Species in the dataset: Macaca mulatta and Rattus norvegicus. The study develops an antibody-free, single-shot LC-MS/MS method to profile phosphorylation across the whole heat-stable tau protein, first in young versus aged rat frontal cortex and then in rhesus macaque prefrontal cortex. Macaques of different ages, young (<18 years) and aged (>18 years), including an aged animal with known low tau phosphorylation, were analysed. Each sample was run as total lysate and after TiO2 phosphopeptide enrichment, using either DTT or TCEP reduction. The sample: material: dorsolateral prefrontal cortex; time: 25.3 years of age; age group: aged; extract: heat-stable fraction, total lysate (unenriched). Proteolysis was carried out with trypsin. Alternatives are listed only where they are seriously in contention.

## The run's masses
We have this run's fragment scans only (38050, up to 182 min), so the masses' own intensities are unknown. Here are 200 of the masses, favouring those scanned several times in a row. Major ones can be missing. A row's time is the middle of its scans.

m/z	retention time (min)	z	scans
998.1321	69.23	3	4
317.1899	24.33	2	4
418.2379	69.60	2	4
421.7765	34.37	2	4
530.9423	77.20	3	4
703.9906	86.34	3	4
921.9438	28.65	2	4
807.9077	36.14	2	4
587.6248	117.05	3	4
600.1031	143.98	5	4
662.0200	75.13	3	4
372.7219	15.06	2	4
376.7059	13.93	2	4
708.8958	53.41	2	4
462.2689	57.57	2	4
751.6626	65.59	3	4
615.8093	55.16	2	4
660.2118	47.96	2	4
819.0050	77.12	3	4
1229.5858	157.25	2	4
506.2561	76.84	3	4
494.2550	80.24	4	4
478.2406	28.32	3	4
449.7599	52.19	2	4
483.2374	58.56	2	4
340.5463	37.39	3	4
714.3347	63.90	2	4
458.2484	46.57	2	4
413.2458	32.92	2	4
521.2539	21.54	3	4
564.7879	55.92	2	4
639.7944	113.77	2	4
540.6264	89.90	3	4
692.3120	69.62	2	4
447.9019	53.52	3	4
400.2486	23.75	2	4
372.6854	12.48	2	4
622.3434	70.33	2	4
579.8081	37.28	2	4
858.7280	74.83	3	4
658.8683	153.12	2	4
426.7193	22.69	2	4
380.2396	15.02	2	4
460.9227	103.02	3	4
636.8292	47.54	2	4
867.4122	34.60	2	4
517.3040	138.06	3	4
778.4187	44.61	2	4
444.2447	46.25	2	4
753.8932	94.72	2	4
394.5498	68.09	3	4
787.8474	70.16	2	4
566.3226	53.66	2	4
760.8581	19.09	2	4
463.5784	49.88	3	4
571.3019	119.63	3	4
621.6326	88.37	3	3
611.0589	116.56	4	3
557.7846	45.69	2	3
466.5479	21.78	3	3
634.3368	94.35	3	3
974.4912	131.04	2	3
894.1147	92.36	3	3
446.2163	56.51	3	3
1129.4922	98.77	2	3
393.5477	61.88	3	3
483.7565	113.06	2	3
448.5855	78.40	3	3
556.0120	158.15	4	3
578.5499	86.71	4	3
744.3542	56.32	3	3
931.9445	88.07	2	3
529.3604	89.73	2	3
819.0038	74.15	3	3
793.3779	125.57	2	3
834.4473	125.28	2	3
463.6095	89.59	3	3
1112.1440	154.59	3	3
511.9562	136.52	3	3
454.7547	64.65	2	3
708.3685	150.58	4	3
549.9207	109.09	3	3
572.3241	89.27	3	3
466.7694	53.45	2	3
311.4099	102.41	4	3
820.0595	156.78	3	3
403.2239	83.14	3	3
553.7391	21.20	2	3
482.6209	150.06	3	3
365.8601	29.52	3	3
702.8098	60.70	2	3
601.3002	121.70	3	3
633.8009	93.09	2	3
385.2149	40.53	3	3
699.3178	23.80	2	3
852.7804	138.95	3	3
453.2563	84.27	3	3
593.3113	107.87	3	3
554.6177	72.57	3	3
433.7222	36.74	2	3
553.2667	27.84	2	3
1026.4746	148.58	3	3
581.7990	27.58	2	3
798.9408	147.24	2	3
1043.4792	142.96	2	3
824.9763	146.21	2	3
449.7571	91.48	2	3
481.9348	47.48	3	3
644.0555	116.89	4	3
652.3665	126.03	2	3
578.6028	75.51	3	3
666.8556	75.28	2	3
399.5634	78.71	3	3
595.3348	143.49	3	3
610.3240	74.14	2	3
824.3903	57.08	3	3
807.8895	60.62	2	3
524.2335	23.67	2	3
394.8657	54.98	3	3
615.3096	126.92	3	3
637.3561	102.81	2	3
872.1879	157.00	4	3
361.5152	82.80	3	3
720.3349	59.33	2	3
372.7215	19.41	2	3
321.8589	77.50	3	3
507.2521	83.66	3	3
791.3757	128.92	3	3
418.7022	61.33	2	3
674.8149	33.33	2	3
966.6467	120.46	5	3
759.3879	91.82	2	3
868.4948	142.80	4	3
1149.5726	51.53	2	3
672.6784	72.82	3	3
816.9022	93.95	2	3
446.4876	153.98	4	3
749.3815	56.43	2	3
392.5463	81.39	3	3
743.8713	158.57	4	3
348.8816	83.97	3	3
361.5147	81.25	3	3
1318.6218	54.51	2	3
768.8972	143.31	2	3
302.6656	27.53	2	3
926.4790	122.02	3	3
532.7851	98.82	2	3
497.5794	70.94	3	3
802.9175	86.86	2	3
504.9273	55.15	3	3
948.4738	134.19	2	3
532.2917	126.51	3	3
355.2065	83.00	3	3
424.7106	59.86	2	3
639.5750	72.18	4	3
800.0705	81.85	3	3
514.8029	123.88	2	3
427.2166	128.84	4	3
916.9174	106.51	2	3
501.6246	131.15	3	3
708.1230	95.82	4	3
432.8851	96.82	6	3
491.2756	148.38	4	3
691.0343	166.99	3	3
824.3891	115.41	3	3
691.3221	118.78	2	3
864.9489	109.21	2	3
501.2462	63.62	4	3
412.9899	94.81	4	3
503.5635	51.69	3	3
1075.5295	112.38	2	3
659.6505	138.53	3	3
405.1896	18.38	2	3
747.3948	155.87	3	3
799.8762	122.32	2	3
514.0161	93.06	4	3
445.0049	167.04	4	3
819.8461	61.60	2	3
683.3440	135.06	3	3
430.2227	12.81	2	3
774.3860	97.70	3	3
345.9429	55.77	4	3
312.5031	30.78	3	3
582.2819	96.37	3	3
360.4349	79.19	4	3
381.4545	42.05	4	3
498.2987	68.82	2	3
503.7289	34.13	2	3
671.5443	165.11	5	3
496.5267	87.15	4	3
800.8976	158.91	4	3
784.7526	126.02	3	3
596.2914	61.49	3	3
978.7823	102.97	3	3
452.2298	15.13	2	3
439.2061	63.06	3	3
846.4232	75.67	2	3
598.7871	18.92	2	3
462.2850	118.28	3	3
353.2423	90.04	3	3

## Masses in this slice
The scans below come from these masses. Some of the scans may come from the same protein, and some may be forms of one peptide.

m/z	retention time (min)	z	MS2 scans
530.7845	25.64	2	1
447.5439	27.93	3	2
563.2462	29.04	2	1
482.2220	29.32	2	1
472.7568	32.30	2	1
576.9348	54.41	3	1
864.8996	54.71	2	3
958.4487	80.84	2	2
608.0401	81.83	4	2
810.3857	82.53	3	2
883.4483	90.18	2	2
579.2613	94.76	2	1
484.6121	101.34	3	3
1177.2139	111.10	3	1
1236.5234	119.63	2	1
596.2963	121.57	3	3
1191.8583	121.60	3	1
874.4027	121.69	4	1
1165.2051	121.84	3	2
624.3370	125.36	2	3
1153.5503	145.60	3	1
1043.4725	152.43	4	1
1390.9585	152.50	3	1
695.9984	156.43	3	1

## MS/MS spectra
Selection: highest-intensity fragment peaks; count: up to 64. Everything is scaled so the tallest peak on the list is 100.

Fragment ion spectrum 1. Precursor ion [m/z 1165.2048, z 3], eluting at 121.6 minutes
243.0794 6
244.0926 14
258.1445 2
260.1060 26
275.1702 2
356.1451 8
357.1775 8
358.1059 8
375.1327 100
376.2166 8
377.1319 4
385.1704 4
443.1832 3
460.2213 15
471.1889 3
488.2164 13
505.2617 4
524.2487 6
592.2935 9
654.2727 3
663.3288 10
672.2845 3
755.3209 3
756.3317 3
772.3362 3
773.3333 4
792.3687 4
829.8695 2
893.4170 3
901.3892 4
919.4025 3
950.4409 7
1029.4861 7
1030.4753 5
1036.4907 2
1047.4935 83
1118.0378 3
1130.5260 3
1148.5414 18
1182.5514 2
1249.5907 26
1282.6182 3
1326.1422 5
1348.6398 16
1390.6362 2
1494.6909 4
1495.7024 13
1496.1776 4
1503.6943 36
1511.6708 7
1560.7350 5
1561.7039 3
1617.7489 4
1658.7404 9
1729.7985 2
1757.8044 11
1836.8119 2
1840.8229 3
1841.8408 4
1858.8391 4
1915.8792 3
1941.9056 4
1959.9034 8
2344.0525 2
Best match: MQDLPEESSLEYRQEYFVTTPGTEASETQK
Confidence in the match: secure, 99%
Explained peaks:
ion	m/z
y2	275.17
y3	376.22
y4	505.26
y5	592.29
y6	663.33
y7	792.37
y8	893.42
y9	950.44
y10	1047.49
y10^2+	524.25
y11	1148.54
y12	1249.59
y13	1348.64
y14	1495.70
y17	1915.88
y18^2+	1036.49
y19^2+	1118.04
y20^2+	1182.55
y22^2+	1282.62
y23^2+	1326.14
y24^2+	1390.64
y26^2+	1503.69
y28^2+	1617.75
b2	260.11
b3	375.13
b4	488.22
y2-NH3	258.14
y10-H2O	1029.49
y10-NH3	1030.48
y26-H2O^2+	1494.69
b2-NH3	243.08
b3-NH3	358.11
b4-NH3	471.19
b13-NH3	1561.70
a4	460.22
internal QD	244.09
internal PEE	356.15
internal QDL	357.18
internal PGTE	385.17

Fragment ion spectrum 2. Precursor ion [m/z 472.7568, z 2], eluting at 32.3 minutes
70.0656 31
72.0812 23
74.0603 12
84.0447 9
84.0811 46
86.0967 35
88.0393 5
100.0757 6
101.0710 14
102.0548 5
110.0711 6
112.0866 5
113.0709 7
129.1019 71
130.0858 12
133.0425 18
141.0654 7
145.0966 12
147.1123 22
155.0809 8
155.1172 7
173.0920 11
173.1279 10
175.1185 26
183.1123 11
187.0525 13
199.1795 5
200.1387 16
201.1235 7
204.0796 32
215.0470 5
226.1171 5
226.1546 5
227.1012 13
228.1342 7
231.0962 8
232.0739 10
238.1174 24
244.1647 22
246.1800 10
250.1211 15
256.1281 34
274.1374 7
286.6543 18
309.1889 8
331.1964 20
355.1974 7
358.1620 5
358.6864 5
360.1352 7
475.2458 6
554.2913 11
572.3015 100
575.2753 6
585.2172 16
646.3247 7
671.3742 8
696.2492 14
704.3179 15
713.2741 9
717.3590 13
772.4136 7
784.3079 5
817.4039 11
Best match: ATTVPGSPSK
Confidence in the match: secure, 98%
Explained peaks:
ion	m/z
y1	147.11
y3	331.20
y5	475.25
y6	572.30
y6^2+	286.65
y7	671.37
y8	772.41
b2	173.09
b3	274.14
y1-H2O	129.10
y1-NH3	130.09
y6-H2O	554.29
b2-H2O	155.08
b3-H2O	256.13
b4-H2O	355.20
a2	145.10
imm. P	70.07
imm. V	72.08
imm. T	74.06
imm. K-NH3	84.08

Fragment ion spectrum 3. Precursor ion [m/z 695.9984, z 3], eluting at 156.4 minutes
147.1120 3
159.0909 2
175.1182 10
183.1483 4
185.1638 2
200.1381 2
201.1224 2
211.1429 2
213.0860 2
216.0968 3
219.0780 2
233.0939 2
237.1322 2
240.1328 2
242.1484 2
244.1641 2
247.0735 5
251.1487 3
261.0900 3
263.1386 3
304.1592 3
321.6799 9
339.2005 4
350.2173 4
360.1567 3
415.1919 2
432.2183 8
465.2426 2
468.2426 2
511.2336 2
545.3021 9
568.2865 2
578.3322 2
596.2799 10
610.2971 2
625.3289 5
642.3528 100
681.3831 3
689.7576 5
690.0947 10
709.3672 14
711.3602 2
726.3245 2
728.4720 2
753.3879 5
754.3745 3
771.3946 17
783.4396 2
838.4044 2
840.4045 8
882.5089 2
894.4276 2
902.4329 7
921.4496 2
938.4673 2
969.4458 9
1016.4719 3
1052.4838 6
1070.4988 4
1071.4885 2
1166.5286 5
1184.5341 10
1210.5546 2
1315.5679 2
Best match: MDIVHLMETNMEPLQER
Confidence in the match: secure, 99%
Explained peaks:
ion	m/z
y1	175.12
y2	304.16
y3	432.22
y4	545.30
y5	642.35
y5^2+	321.68
y6	771.39
y7	902.43
y8	1016.47
b2	247.07
b3	360.16
b5	596.28
b6	709.37
b7	840.40
b8	969.45
b9	1070.50
b10	1184.53
b11	1315.57
y3-NH3	415.19
y5-NH3	625.33
y6-H2O	753.39
y6-NH3	754.37
b9-H2O	1052.48
b10-H2O	1166.53
a2	219.08
a5	568.29
internal PL-CO	183.15
internal PL	211.14
internal TN	216.10
internal ME-CO	233.09
internal VH	237.13
internal LQ	242.15
internal HL	251.15
internal ME	261.09
internal PLQ	339.20
internal IVH	350.22
internal DIVH	465.24
internal EPLQ	468.24
internal HLME	511.23

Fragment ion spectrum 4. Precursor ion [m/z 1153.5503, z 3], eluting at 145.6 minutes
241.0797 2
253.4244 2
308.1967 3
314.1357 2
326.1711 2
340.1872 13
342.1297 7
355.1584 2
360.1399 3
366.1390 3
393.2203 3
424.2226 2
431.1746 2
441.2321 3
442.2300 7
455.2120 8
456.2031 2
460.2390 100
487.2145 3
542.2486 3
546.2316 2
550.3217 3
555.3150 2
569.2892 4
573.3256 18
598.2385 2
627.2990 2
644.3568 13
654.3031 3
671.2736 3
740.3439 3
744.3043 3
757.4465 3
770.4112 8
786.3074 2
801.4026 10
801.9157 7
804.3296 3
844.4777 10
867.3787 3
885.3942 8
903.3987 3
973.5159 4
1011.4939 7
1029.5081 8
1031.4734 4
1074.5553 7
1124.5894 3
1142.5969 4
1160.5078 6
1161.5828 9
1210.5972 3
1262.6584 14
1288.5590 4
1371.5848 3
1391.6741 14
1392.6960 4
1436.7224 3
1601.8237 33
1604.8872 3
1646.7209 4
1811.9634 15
Best match: EETLSEDVQEGATGAEPLPLETSTESLALPESK as its M+1 isotope
Confidence in the match: secure, 98%
Explained peaks:
ion	m/z
y4	460.24
y5	573.33
y6	644.36
y7	757.45
y8	844.48
y9	973.52
y10	1074.56
y11	1161.58
y12	1262.66
y13	1391.67
y15	1601.82
y15^2+	801.40
y17	1811.96
b3	360.14
b7	804.33
b8	903.40
b9	1031.47
b10	1160.51
b12	1288.56
b16	1646.72
y4-H2O	442.23
y5-H2O	555.32
b2-H2O	241.08
b3-H2O	342.13
b4-H2O	455.21
b5-H2O	542.25
b7-H2O	786.31
b8-H2O	885.39
b13-H2O	1371.58
internal PLP	308.20
internal PES	314.14
internal EPL	340.19
internal GAEP	355.16
internal SEDV	431.17
internal PLET	441.23
internal PLPLE	550.32

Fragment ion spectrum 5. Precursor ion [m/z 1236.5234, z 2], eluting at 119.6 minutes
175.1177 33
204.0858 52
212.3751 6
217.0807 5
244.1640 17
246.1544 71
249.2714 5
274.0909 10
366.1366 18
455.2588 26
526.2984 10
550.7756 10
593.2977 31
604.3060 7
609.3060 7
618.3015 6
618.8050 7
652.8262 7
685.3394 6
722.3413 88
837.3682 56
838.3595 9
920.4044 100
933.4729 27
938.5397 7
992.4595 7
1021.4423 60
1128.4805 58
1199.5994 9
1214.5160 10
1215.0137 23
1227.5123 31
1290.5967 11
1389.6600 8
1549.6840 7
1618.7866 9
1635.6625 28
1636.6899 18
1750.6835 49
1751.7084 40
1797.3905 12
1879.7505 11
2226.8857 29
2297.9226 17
Best match: TDVDSDSWSEIREDDEAFEAR
Confidence in the match: probable, 90%
Explained peaks:
ion	m/z
y1	175.12
y2	246.15
y5	593.30
y6	722.34
y7	837.37
y15^2+	920.40
y17^2+	1021.44
y19^2+	1128.48
b2	217.08
b14	1635.66
b15	1750.68
b16	1879.75
b19	2226.89
b20	2297.92
precursor-H2O^2+	1227.51

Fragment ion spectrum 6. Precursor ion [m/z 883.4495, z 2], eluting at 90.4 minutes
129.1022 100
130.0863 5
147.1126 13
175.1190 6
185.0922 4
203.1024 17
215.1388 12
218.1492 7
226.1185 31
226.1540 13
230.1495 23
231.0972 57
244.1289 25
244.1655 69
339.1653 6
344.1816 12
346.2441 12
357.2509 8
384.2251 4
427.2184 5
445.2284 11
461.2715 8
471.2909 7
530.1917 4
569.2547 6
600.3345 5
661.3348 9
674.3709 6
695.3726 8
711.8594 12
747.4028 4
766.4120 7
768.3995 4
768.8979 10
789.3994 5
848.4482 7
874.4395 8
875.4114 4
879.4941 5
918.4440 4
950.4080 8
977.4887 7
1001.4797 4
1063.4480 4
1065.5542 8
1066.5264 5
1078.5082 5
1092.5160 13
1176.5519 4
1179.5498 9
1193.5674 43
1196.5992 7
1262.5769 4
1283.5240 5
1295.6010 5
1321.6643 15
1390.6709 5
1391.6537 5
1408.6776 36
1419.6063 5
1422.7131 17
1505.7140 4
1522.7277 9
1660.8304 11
Best match: TEITKTDETFENLPK
Confidence in the match: secure, 99%
Explained peaks:
ion	m/z
y1	147.11
y2	244.17
y3	357.25
y4	471.29
y5	600.33
y6	747.40
y7	848.45
y8	977.49
y9	1092.52
y10	1193.57
y11	1321.66
y11^2+	661.33
y12	1422.71
y12^2+	711.86
y13^2+	768.40
b2	231.10
b3	344.18
b4	445.23
b6	674.37
b7	789.40
b8	918.44
b11	1295.60
b13	1522.73
y1-H2O	129.10
y1-NH3	130.09
y2-H2O	226.15
b4-H2O	427.22
b9-H2O	1001.48
a2	203.10
precursor-H2O^2+	874.44
internal IT	215.14
internal TK	230.15

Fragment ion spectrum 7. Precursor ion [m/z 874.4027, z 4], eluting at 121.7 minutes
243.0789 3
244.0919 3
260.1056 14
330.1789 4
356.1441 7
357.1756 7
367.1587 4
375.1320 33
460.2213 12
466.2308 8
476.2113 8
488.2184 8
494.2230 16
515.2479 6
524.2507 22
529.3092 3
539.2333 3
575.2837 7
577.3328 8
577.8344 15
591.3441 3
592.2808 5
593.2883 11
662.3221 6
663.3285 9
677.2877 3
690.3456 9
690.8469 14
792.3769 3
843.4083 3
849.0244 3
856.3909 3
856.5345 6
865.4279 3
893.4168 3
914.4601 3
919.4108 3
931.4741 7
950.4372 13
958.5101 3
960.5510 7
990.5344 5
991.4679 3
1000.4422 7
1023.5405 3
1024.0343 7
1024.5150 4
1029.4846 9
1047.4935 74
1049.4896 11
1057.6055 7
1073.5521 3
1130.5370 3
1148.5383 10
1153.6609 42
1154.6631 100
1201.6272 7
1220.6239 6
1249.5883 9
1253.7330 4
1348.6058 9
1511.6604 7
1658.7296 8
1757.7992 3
Best match: MQDLPEESSLEYRQEYFVTTPGTEASETQK as its M+1 isotope
Confidence in the match: favoured, 80%
Alternatives: MQDLPEESSLEYRQ[Deamidated]EYFVTTPGTEASETQK, outside chance, 10%
Explained peaks (first sequence):
ion	m/z
y6	663.33
y7	792.38
y8	893.42
y9	950.44
y10	1047.49
y10^2+	524.25
y11	1148.54
y12	1249.59
b2	260.11
b3	375.13
b4	488.22
y10-H2O	1029.48
y10-H2O^2+	515.25
y11-H2O	1130.54
b2-NH3	243.08
a4	460.22
internal PEE	356.14
internal QDL	357.18

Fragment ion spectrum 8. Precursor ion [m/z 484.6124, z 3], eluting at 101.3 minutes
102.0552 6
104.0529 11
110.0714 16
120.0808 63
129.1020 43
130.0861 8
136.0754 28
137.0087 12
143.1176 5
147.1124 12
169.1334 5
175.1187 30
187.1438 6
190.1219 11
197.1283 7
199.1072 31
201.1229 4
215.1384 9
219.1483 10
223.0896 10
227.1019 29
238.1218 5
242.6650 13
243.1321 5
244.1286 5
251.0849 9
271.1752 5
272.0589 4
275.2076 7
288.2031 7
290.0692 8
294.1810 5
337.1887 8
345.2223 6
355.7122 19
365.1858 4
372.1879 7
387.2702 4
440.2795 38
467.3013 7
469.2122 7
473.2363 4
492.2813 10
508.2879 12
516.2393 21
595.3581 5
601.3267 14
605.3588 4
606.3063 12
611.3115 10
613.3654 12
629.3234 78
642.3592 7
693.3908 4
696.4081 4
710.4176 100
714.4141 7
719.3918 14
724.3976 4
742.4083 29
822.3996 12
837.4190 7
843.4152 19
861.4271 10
Best match: KGADSGLLPEPVIR
Confidence in the match: secure, 99%
Explained peaks:
ion	m/z
y1	175.12
y2	288.20
y3	387.27
y4^2+	242.67
y5	613.37
y6	710.42
y6^2+	355.71
b4	372.19
b6	516.24
b7	629.32
b8	742.41
y2-NH3	271.18
y4-NH3	467.30
y5-H2O	595.36
y6-NH3	693.39
b3-H2O^2+	120.08
b7-H2O	611.31
b8-H2O	724.40
a7	601.33
a8	714.41
internal PV-CO	169.13
internal PV	197.13
internal PE-CO	199.11
internal PE	227.10
imm. E	102.06

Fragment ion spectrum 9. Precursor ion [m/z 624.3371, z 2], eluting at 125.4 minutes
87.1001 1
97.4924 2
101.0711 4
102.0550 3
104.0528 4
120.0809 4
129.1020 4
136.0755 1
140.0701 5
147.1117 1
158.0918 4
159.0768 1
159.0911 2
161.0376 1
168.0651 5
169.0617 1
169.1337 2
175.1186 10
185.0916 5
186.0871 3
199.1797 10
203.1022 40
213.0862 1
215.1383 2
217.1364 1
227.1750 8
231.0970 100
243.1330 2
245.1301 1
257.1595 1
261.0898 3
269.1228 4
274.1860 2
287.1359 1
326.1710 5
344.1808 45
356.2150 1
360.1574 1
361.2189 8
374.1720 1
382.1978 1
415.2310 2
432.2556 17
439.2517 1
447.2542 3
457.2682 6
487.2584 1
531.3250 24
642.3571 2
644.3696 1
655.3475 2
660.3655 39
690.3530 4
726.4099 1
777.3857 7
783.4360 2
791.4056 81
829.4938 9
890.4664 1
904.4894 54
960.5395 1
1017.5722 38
Best match: TELLMEVASVR
Confidence in the match: secure, 99%
Explained peaks:
ion	m/z
y1	175.12
y2	274.19
y3	361.22
y4	432.26
y5	531.33
y6	660.37
y7	791.41
y8	904.49
y9	1017.57
b2	231.10
b3	344.18
b4	457.27
y1-NH3	158.09
y2-NH3	257.16
y4-NH3	415.23
y6-H2O	642.36
b2-H2O	213.09
b3-H2O	326.17
b4-H2O	439.25
a2	203.10
internal AS	159.08
internal LL-CO	199.18
internal EL-CO	215.14
internal LM-CO	217.14
internal LL	227.18
internal EL	243.13
internal LM	245.13
internal ME	261.09
internal ELL	356.22
internal MEV	360.16
internal LME	374.17
internal ELLM	487.26
imm. E	102.06
imm. M	104.05

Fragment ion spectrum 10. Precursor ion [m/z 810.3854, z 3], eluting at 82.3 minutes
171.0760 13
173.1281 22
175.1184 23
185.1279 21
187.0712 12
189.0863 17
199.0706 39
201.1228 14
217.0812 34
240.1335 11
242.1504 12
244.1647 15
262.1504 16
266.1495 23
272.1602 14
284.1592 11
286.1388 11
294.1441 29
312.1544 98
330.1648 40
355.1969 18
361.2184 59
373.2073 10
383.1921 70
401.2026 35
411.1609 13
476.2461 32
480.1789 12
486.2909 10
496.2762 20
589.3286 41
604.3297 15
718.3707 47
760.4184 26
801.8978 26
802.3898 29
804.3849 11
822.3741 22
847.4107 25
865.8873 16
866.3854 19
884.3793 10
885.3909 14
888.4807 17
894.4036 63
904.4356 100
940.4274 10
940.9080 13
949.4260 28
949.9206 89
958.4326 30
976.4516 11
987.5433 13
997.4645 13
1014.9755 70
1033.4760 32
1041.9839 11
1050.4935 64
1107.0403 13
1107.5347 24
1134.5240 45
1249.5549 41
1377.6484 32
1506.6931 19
Best match: ESLALQGSHEKDTEGEELDVSR
Confidence in the match: secure, 99%
Explained peaks:
ion	m/z
y1	175.12
y2	262.15
y3	361.22
y4	476.25
y5	589.33
y6	718.37
y7	847.41
y8	904.44
y9	1033.48
y10	1134.52
y11	1249.55
y12	1377.65
y13	1506.69
y14^2+	822.37
y15^2+	865.89
y16^2+	894.40
y17^2+	958.43
y18^2+	1014.98
y19^2+	1050.49
y20^2+	1107.04
b2	217.08
b3	330.16
b4	401.20
y16-H2O^2+	885.39
y17-H2O^2+	949.43
y17-NH3^2+	949.92
y19-NH3^2+	1041.98
b2-H2O	199.07
b3-H2O	312.15
b4-H2O	383.19
b5-H2O	496.28
a2	189.09
a4	373.21
precursor-H2O^3+	804.38
internal SL-CO	173.13
internal LA	185.13
internal EG	187.07
internal SL	201.12
internal LQ	242.15
internal SLA	272.16
internal GSHE	411.16
y15^2+ 13C	866.39
y20^2+ 13C	1107.53

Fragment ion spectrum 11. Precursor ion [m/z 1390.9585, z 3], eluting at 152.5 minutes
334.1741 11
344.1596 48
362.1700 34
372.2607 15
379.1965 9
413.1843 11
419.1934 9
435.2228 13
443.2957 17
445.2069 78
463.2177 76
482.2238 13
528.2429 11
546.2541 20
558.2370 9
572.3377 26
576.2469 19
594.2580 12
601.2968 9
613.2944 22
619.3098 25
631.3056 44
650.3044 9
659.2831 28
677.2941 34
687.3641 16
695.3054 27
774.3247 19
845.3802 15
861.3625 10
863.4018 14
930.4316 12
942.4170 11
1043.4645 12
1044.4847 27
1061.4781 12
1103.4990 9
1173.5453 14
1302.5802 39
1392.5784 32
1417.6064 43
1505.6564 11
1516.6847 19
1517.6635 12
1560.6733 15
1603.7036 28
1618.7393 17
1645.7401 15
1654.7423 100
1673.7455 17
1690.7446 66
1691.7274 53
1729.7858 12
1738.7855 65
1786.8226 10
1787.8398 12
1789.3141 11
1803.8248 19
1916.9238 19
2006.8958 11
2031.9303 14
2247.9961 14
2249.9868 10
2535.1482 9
Best match: TMPTYTPAPPSAEYESSLSEDLLSSVDEENNEDEAKPK
Confidence in the match: secure, 99%
Explained peaks:
ion	m/z
y3	372.26
y4	443.30
y5	572.34
y6	687.36
y9	1044.48
y10	1173.55
y11	1302.58
y12	1417.61
y13	1516.68
y14	1603.70
y15	1690.74
y16	1803.82
y17	1916.92
y18	2031.93
y20	2248.00
y23	2535.15
y30^2+	1654.74
y32^2+	1738.79
y33^2+	1789.31
b5	594.26
b6	695.31
b8	863.40
y27-NH3^2+	1505.66
y30-H2O^2+	1645.74
y32-H2O^2+	1729.79
b4-H2O	413.18
b5-H2O	576.25
b6-H2O	677.29
b8-H2O	845.38
internal PTY-H2O	344.16
internal PTY	362.17
internal PTYT	463.22
internal PPSAE	482.22
internal PTYTPA	631.31

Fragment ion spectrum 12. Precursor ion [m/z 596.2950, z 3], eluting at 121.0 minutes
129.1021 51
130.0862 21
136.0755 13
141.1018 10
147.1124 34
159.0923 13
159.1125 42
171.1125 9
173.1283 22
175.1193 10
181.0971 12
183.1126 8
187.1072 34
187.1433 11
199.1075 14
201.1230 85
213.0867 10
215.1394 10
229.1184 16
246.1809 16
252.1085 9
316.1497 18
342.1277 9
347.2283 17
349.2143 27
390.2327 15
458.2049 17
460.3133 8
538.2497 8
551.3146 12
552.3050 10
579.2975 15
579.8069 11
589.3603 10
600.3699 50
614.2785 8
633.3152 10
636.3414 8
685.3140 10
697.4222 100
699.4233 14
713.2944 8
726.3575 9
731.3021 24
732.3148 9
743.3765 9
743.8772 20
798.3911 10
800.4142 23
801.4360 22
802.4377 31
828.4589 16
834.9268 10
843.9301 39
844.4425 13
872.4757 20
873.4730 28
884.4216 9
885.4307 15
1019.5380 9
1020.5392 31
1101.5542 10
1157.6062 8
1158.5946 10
Best match: DLPTMQTGDMPPLSGVK
Confidence in the match: secure, 99%
Explained peaks:
ion	m/z
y1	147.11
y2	246.18
y4	390.23
y6	600.37
y7	697.42
y7^2+	349.21
y8	828.46
y11	1101.55
b2	229.12
y1-H2O	129.10
y1-NH3	130.09
y4-NH3^2+	187.11
a2	201.12
internal PTMQ	458.20
internal PPLSGV	551.31
Probably co-isolated: VSLDVNHFAPDELTVK [z=3] - y3 347.23, y4 460.31, y7 801.44, y8 872.48, y9 1019.54

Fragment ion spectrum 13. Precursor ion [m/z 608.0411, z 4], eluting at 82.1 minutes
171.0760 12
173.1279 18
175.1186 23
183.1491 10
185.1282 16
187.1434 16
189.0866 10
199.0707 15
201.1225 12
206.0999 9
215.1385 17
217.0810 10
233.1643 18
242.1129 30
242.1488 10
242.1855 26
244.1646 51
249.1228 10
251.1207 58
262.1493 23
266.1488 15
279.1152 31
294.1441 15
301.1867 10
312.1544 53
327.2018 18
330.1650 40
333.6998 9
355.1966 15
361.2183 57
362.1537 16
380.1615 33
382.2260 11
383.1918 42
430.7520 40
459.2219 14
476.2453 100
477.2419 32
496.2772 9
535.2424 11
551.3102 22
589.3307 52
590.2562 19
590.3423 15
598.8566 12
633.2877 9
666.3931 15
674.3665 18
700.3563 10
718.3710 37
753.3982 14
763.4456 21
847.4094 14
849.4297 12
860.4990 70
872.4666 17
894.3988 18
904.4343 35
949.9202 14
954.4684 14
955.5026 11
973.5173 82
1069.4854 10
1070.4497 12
Same neutral mass as scan 10, in a different charge state and at about the same time. Recurring here: that scan's y2, y3, y4, y5, y6, y7, y8 and y16^2+.
Best match: ESLALQGSHEKDTEGEELDVSR
Confidence in the match: secure, 99%
Explained peaks:
ion	m/z
y1	175.12
y2	262.15
y3	361.22
y4	476.25
y5	589.33
y6	718.37
y7	847.41
y8	904.43
y16^2+	894.40
b2	217.08
b3	330.17
y4-NH3	459.22
y6-H2O	700.36
y17-NH3^2+	949.92
b2-H2O	199.07
b3-H2O	312.15
b4-H2O	383.19
b5-H2O	496.28
a2	189.09

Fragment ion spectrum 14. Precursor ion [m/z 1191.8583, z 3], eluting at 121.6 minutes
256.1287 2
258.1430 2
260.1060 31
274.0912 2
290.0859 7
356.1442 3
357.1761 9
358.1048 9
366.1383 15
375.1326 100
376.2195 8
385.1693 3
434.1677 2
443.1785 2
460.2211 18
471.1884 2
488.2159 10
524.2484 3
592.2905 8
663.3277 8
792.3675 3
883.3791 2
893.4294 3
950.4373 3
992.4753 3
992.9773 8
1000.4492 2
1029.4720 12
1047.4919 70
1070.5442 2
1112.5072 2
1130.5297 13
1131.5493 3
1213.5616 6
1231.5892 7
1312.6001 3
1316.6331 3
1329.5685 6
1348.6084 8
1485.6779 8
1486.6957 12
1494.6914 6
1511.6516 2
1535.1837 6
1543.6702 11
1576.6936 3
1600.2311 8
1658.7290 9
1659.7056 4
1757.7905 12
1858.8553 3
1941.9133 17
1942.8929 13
Against scan 1, the neutral mass is about 79.96 Da heavier. Recurring here: that scan's y3, y5, y6, y7, y8, y9, y10 and y10^2+. Shifted by that mass, divided by the ion's charge: scan 1's y12 to 1329.57, y26^2+ to 1543.67.
Best match: MQDLPEESSLEYRQEYFVTT[Phospho]PGTEASETQK
Confidence in the match: probable, 85%
Explained peaks:
ion	m/z
y3	376.22
y5	592.29
y6	663.33
y7	792.37
y8	893.43
y9	950.44
y10	1047.49
y10^2+	524.25
y12	1329.57
y26^2+	1543.67
y27^2+	1600.23
b2	260.11
b3	375.13
b4	488.22
y2-NH3	258.14
y10-H2O	1029.47
y11-H3PO4	1130.53
y12-H3PO4	1231.59
y26-H3PO4^2+	1494.69
b3-NH3	358.10
b4-NH3	471.19
b10-H2O	1112.51
a4	460.22
internal PGT	256.13
internal PEE	356.14
internal QDL	357.18
internal PGTE	385.17
internal PEES	443.18

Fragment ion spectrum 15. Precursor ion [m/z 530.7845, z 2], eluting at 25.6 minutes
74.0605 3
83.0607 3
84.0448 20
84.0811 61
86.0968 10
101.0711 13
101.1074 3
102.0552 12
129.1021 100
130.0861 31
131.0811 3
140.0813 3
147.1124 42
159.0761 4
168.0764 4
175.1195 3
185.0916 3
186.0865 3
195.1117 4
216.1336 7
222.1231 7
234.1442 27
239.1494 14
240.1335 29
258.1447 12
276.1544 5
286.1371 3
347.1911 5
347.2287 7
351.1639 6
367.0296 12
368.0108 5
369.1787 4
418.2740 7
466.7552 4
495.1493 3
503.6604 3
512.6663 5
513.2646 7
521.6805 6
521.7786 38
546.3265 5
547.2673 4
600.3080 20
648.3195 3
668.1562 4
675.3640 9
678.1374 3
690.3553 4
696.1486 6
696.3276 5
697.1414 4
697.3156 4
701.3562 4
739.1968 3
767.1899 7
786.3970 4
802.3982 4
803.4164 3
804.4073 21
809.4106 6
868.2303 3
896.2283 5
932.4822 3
Best match: QKEEQALSK
Confidence in the match: secure, 99%
Explained peaks:
ion	m/z
y1	147.11
y2	234.14
y3	347.23
y5	546.33
y6	675.36
y7	804.41
y8^2+	466.76
y1-H2O	129.10
y1-NH3	130.09
y2-H2O	216.13
y7-H2O	786.40
b2-H2O	239.15
b2-NH3	240.13
b3-NH3	369.18
b6-H2O	696.33
b6-NH3	697.32
b7-H2O	809.41
a1	101.07
precursor-H2O^2+	521.78
internal KE	258.14
imm. E-H2O	84.04
imm. K-NH3	84.08
imm. L/I	86.10
imm. K	101.11
imm. E	102.06

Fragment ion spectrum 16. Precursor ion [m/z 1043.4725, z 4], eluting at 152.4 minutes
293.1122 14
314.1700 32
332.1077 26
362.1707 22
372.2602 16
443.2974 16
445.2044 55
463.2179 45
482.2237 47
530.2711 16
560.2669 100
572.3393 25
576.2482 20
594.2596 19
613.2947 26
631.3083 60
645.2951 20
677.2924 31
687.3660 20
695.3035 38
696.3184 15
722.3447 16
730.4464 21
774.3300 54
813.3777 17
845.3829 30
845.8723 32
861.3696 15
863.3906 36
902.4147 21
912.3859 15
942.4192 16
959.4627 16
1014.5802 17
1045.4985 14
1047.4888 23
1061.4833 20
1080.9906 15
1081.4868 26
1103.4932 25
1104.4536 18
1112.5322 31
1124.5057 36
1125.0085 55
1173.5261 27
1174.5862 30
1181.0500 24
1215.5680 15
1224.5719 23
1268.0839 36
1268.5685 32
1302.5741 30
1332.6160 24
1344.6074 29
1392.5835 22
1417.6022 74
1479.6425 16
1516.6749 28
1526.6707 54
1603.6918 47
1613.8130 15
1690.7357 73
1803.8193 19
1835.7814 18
The same neutral mass as scan 11, at another charge and at about the same time. Shared peaks include that scan's y6, y10, y11, y12, y13, y14, y15 and y16.
Best match: TMPTYTPAPPSAEYESSLSEDLLSSVDEENNEDEAKPK
Confidence in the match: secure, 99%
Explained peaks:
ion	m/z
y3	372.26
y4	443.30
y5	572.34
y6	687.37
y10	1173.53
y11	1302.57
y12	1417.60
y13	1516.67
y14	1603.69
y15	1690.74
y15^2+	845.87
y16	1803.82
y16^2+	902.41
y19^2+	1080.99
y20^2+	1124.51
y21^2+	1181.05
y22^2+	1224.57
y23^2+	1268.08
y30^3+	1103.49
b5	594.26
b6	695.30
b8	863.39
b12	1215.57
b13	1344.61
b5-H2O	576.25
b6-H2O	677.29
b8-H2O	845.38
internal EY	293.11
internal SED	332.11
internal PTY	362.17
internal PTYT	463.22
internal PPSAE	482.22
internal PTYTP	560.27
internal PTYTPA	631.31
y19^2+ 13C	1081.49
y20^2+ 13C	1125.01

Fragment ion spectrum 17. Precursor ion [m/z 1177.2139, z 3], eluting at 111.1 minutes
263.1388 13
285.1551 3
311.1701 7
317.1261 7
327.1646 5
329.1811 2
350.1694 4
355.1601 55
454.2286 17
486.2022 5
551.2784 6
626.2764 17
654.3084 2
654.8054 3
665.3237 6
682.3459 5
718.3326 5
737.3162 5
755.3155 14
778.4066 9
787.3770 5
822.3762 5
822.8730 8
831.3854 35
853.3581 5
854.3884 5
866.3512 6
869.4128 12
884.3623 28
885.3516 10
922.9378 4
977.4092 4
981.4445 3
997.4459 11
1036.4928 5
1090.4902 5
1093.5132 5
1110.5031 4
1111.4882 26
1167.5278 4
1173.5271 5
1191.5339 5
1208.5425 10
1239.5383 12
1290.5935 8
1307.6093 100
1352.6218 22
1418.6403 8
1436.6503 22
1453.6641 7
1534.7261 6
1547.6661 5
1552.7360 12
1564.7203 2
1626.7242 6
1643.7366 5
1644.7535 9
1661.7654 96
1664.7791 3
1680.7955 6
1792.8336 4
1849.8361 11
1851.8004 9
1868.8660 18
Best match: YVSSEGTEKEEITVQGMPQEPVNIEEGDGYSK
Confidence in the match: secure, 99%
Explained peaks:
ion	m/z
y4	454.23
y6	626.28
y7	755.32
y8	884.36
y9	997.45
y10	1111.49
y12	1307.61
y12^2+	654.31
y13	1436.65
y14	1564.72
y15	1661.77
y15^2+	831.39
y17	1849.84
b2	263.14
b3	350.17
b8	853.36
b9	981.44
b10	1110.50
b11	1239.54
b12	1352.62
b13	1453.66
b14	1552.74
b15	1680.80
b16^2+	869.41
b17	1868.87
y7-H2O	737.32
y8-H2O	866.35
y12-NH3	1290.59
y13-H2O	1418.64
y15-H2O^2+	822.38
y15-NH3^2+	822.87
b13-H2O^2+	718.33
b14-H2O	1534.73
internal VQG	285.16
internal PVN	311.17
internal QGM	317.13
internal TVQ	329.18
internal PQE	355.16
internal MPQE	486.20
internal PQEPV	551.28
internal PQEPVN	665.32
y12^2+ 13C	654.81

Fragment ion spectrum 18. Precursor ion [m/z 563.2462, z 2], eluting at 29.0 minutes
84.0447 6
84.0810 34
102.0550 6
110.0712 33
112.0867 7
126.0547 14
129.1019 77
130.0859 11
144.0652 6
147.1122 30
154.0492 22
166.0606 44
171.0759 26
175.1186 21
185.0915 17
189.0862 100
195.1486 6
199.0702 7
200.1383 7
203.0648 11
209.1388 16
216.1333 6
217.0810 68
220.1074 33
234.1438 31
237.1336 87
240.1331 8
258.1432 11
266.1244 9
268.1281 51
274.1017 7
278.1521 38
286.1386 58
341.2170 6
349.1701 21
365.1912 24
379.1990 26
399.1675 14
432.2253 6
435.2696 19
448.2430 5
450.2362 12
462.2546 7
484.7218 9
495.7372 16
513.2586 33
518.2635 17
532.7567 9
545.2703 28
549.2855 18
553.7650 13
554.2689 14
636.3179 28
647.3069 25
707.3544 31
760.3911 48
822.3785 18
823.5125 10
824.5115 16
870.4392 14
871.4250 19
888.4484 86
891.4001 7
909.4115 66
Best match: SESDASSLDSK
Confidence in the match: secure, 99%
Explained peaks:
ion	m/z
y1	147.11
y2	234.14
y3	349.17
y4	462.25
y5	549.29
y6	636.32
y7	707.35
y8	822.38
y9	909.41
b2	217.08
y1-H2O	129.10
y1-NH3	130.09
y2-H2O	216.13
y9-H2O	891.40
b2-H2O	199.07
a2	189.09
internal SDA	274.10
imm. E-H2O	84.04
imm. K-NH3	84.08
imm. E	102.06
Probably co-isolated: VHQLETQNR [z=2] - y1 175.12, b2 237.13, b3 365.19, y4 518.26, y5 647.31, y6 760.39, y7 888.45

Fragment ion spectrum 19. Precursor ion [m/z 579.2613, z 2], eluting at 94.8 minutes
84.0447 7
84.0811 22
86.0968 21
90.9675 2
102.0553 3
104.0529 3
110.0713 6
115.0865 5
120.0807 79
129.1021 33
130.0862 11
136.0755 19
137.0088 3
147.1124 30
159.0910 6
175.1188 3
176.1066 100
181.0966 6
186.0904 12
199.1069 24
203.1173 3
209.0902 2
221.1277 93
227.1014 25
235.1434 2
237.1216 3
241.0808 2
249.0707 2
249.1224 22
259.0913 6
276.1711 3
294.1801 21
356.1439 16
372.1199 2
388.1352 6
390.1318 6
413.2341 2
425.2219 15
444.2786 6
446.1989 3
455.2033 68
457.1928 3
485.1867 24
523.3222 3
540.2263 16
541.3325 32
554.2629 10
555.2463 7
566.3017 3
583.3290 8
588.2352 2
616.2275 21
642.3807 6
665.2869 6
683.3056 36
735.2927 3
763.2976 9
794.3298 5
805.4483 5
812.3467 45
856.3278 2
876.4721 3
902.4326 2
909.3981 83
Best match: FTPEEEMFK
Confidence in the match: secure, 99%
Explained peaks:
ion	m/z
y1	147.11
y2	294.18
y3	425.22
y4	554.26
y5	683.31
y6	812.35
y7	909.40
y7^2+	455.20
b2	249.12
y1-H2O	129.10
y1-NH3	130.09
y2-H2O	276.17
y6-H2O	794.33
y7-H2O^2+	446.20
a2	221.13
internal TP-H2O	181.10
internal TP	199.11
internal PE-H2O	209.09
internal PE	227.10
internal EE-H2O	241.08
internal EE	259.09
internal PEE	356.14
internal EEM-H2O	372.12
internal EEE	388.14
internal EEM	390.13
internal TPEE	457.19
internal PEEE	485.19
internal PEEEM	616.23
internal PEEEMF	763.30
imm. E-H2O	84.04
imm. K-NH3	84.08
imm. E	102.06
imm. M	104.05
imm. F	120.08

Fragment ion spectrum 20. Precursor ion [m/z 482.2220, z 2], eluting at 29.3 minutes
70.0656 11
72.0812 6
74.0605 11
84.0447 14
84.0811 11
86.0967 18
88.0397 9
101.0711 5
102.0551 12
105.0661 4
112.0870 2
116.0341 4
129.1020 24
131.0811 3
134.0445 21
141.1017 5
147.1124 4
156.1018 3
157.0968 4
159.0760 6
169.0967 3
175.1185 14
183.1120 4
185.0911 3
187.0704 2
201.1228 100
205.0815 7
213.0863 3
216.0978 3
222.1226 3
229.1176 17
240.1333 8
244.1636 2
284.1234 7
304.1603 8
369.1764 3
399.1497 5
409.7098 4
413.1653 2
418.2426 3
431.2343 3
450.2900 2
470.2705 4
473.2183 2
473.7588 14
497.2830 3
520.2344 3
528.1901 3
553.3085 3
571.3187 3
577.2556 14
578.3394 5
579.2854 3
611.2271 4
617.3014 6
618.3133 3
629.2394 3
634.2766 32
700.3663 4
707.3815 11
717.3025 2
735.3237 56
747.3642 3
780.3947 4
Best match: DITGGSEER
Confidence in the match: secure, 99%
Explained peaks:
ion	m/z
y1	175.12
y2	304.16
y4	520.23
y5	577.26
y6	634.28
y7	735.32
b2	229.12
b4-H2O	369.18
a1	88.04
a2	201.12
precursor-H2O^2+	473.22
internal TG-CO	131.08
internal TG	159.08
internal TGG	216.10
imm. T	74.06
imm. E-H2O	84.04
imm. L/I	86.10
imm. E	102.06
imm. R-NH3	112.09
Probably co-isolated: DPADETEAD [z=2] - y1 134.04, y2 205.08, b2 213.09, b3 284.12, b4 399.15, b5 528.19, b6 629.24

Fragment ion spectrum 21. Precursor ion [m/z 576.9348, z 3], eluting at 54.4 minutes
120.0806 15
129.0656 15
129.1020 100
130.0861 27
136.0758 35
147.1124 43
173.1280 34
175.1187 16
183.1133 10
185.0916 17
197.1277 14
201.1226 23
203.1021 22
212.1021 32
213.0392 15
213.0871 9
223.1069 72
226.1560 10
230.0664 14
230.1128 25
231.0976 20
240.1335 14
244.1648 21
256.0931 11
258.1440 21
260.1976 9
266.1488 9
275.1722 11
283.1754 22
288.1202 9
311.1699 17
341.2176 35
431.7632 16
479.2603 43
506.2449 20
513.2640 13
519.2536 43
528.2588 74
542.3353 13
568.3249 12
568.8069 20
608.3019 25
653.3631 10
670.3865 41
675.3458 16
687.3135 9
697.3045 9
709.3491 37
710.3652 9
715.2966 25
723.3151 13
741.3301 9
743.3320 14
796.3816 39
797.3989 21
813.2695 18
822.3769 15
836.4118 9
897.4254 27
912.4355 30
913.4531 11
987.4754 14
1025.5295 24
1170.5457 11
Best match: GATVTEGSETSTEGFQK
Confidence in the match: secure, 99%
Explained peaks:
ion	m/z
y1	147.11
y2	275.17
y4	479.26
y4^2+	240.13
y5	608.30
y6	709.35
y7	796.38
y8	897.43
b2	129.07
b3	230.11
y1-H2O	129.10
y1-NH3	130.09
y2-NH3	258.14
b3-H2O	212.10
b4-H2O	311.17
internal TEG	288.12
imm. F	120.08

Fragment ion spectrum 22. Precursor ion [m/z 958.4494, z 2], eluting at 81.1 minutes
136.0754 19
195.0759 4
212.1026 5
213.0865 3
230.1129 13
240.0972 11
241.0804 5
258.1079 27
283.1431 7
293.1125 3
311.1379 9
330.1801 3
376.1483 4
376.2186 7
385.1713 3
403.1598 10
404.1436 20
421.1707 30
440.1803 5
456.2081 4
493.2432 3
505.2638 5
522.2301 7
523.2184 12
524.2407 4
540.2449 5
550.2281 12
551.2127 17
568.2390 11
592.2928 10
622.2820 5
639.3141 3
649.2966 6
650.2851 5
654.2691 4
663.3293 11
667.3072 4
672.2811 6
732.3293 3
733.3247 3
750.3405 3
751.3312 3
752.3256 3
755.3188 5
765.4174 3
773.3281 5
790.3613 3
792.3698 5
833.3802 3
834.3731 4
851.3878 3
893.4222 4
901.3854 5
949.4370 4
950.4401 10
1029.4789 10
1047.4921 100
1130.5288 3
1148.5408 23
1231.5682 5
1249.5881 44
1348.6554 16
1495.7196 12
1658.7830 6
Relative to scan 1, the neutral mass is about 1577.71 Da lighter. Recurring here: scan 1's y7, y8, y9, y10, y11, y12, y13 and y14.
Best match: QEYFVTTPGTEASETQK
Confidence in the match: secure, 99%
Explained peaks:
ion	m/z
y3	376.22
y4	505.26
y5	592.29
y6	663.33
y7	792.37
y8	893.42
y9	950.44
y10	1047.49
y11	1148.54
y12	1249.59
y13	1348.66
y14	1495.72
y15	1658.78
b2	258.11
b3	421.17
b4	568.24
b5	667.31
y10-H2O	1029.48
y11-H2O	1130.53
y12-H2O	1231.57
b2-H2O	240.10
b2-NH3	241.08
b3-H2O	403.16
b3-NH3	404.14
b4-H2O	550.23
b4-NH3	551.21
b5-H2O	649.30
b5-NH3	650.29
b6-H2O	750.34
b6-NH3	751.33
b7-H2O	851.39
a2	230.11
a4	540.24
a5	639.31
precursor-H2O^2+	949.44
internal YF-CO	283.14
internal EY	293.11
internal YF	311.14
internal PGTE	385.17
internal EYF	440.18
internal PGTEA	456.21
imm. Y	136.08

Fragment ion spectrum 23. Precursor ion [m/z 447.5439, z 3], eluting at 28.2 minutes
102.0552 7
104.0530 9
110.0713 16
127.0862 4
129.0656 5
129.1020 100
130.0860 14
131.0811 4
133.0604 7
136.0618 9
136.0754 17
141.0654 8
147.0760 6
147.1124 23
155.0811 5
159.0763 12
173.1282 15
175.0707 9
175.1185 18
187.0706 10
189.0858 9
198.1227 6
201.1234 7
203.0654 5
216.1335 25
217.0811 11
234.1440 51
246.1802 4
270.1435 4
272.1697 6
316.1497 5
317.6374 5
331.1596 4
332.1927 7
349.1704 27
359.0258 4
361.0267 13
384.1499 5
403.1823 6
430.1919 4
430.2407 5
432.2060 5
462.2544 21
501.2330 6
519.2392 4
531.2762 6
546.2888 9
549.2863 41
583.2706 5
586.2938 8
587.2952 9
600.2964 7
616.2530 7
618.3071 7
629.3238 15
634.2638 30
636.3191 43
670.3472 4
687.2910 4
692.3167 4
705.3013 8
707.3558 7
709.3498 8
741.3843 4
Relative to scan 18, this peptide measures about 215.13 Da heavier. Shared peaks include scan 18's y1, y2, y3, y4, y5, y6 and y7. Moved by the same mass: scan 18's b2 to 432.21 (b4 here).
Best match: SKSESDASSLDSK
Confidence in the match: secure, 99%
Explained peaks:
ion	m/z
y1	147.11
y2	234.14
y3	349.17
y4	462.25
y5	549.29
y6	636.32
y7	707.36
b2	216.13
b4	432.21
b5	519.24
b6	634.26
b6^2+	317.64
b7	705.30
y1-H2O	129.10
y1-NH3	130.09
y3-H2O	331.16
y5-H2O	531.28
y6-H2O	618.31
y8-NH3^2+	403.18
b2-H2O	198.12
b5-H2O	501.23
b6-H2O	616.25
b7-H2O	687.29
internal AS-CO	131.08
internal AS-H2O	141.07
internal SS-CO	147.08
internal AS	159.08
internal SL-CO	173.13
internal SS	175.07
internal DA	187.07
internal SE-CO	189.09
internal SL	201.12
internal SD	203.07
internal SE	217.08
internal SLD	316.15
imm. E	102.06

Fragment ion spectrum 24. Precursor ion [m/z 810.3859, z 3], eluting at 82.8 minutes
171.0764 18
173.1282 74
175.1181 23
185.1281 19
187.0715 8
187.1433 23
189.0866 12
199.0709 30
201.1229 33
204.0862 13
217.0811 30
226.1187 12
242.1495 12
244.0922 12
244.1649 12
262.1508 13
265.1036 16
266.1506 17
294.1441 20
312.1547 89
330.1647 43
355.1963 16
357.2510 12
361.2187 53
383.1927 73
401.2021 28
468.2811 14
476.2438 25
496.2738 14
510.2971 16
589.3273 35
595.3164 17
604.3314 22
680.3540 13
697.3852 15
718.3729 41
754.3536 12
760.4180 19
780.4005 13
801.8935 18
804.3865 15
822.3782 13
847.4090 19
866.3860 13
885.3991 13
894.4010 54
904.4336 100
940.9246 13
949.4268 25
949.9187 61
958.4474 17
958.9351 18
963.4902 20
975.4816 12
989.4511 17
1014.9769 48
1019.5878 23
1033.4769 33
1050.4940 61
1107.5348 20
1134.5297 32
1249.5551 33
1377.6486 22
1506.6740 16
Same neutral mass as scan 13, in a different charge state. Recurring here: scan 13's y2, y3, y4, y5, y6, y7, y8 and y16^2+.
Best match: ESLALQGSHEKDTEGEELDVSR
Confidence in the match: secure, 99%
Explained peaks:
ion	m/z
y1	175.12
y2	262.15
y3	361.22
y4	476.24
y5	589.33
y6	718.37
y7	847.41
y8	904.43
y9	1033.48
y10	1134.53
y11	1249.56
y12	1377.65
y13	1506.67
y14^2+	822.38
y16^2+	894.40
y17^2+	958.45
y18^2+	1014.98
y19^2+	1050.49
b2	217.08
b3	330.16
b4	401.20
y16-H2O^2+	885.40
y17-H2O^2+	949.43
y17-NH3^2+	949.92
b2-H2O	199.07
b3-H2O	312.15
b4-H2O	383.19
b5-H2O	496.27
b14-H2O^2+	754.35
a2	189.09
precursor-H2O^3+	804.39
internal SL-CO	173.13
internal LA	185.13
internal EG	187.07
internal SL	201.12
internal LQ	242.15

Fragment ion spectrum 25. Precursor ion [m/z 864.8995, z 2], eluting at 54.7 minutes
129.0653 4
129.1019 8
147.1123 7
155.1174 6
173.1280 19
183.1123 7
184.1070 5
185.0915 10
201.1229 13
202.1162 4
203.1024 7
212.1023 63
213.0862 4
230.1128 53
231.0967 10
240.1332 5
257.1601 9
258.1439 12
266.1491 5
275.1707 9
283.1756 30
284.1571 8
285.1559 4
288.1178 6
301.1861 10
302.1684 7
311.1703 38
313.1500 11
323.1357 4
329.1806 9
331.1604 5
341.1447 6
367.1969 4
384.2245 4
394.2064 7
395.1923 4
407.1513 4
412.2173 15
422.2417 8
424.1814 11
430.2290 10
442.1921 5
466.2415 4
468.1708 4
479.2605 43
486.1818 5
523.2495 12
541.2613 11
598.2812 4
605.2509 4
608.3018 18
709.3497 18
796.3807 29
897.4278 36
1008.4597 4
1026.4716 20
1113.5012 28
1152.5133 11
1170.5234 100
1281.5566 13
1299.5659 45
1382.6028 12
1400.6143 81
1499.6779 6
The same neutral mass as scan 21, in a different charge state and at about the same time. Recurring here: scan 21's b3, y1, y2, y4, y5, y6, y7 and y8.
Best match: GATVTEGSETSTEGFQK
Confidence in the match: secure, 99%
Explained peaks:
ion	m/z
y1	147.11
y2	275.17
y3	422.24
y4	479.26
y5	608.30
y6	709.35
y7	796.38
y8	897.43
y9	1026.47
y10	1113.50
y11	1170.52
y12	1299.57
y13	1400.61
y14	1499.68
b2	129.07
b3	230.11
b4	329.18
b5	430.23
y1-H2O	129.10
y2-H2O	257.16
y2-NH3	258.14
y9-H2O	1008.46
y11-H2O	1152.51
y12-H2O	1281.56
y13-H2O	1382.60
b3-H2O	212.10
b4-H2O	311.17
b5-H2O	412.22
b6-H2O	541.26
b7-H2O	598.28
a3	202.12
a4	301.19
internal TV-CO	173.13
internal TV-H2O	183.11
internal TV	201.12
internal TE-CO	203.10
internal TE-H2O	213.09
internal TE	231.10
internal TVT-H2O	284.16
internal TEG	288.12
internal TVT	302.17

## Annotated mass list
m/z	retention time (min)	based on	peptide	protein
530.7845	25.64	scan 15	QKEEQALSK	ANK2
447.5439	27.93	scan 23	SKSESDASSLDSK	ANK2
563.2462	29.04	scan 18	SESDASSLDSK	ANK2
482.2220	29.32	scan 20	DITGGSEER	ANK2
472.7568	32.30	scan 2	ATTVPGSPSK	ANK2
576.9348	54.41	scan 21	GATVTEGSETSTEGFQK	ANK2
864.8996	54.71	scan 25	GATVTEGSETSTEGFQK	ANK2
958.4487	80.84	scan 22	QEYFVTTPGTEASETQK	ANK2
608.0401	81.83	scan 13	ESLALQGSHEKDTEGEELDVSR	ANK2
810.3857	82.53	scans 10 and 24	ESLALQGSHEKDTEGEELDVSR	ANK2
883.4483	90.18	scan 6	TEITKTDETFENLPK	ANK2
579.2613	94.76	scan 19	FTPEEEMFK	ANK2
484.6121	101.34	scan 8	KGADSGLLPEPVIR	ANK2
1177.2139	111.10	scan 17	YVSSEGTEKEEITVQGMPQEPVNIEEGDGYSK	ANK2
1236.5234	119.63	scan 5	TDVDSDSWSEIREDDEAFEAR	ANK2
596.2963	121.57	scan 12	DLPTMQTGDMPPLSGVK	ANK2
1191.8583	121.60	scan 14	MQDLPEESSLEYRQEYFVTT[Phospho]PGTEASETQK	ANK2
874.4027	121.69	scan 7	MQDLPEESSLEYRQEYFVTTPGTEASETQK as its M+1 isotope (uncertain)	ANK2
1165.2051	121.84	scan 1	MQDLPEESSLEYRQEYFVTTPGTEASETQK	ANK2
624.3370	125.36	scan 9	TELLMEVASVR	ANK2
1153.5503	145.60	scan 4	EETLSEDVQEGATGAEPLPLETSTESLALPESK as its M+1 isotope	ANK2
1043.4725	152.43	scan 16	TMPTYTPAPPSAEYESSLSEDLLSSVDEENNEDEAKPK	ANK2
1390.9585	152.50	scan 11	TMPTYTPAPPSAEYESSLSEDLLSSVDEENNEDEAKPK	ANK2
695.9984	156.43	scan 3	MDIVHLMETNMEPLQER	ANK2

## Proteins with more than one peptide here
- Scans 1, 2, 3, 4, 5, 6, 7, 8, 9, 10, 11, 12, 13, 14, 15, 16, 17, 18, 19, 20, 21, 22, 23, 24 and 25: 19 peptides of Ankyrin 2 (ANK2, F7H4E8). These scans cover residues 2280-2305, 2492-2502, 2578-2586, 2671-2684, 2806-2827, 2870-2884, 3034-3054, 3136-3168, 3220-3236, 3304-3341, 3384-3396, 3639-3655, 3689-3697, 3753-3792 and 3934-3965 of its 4045 residues.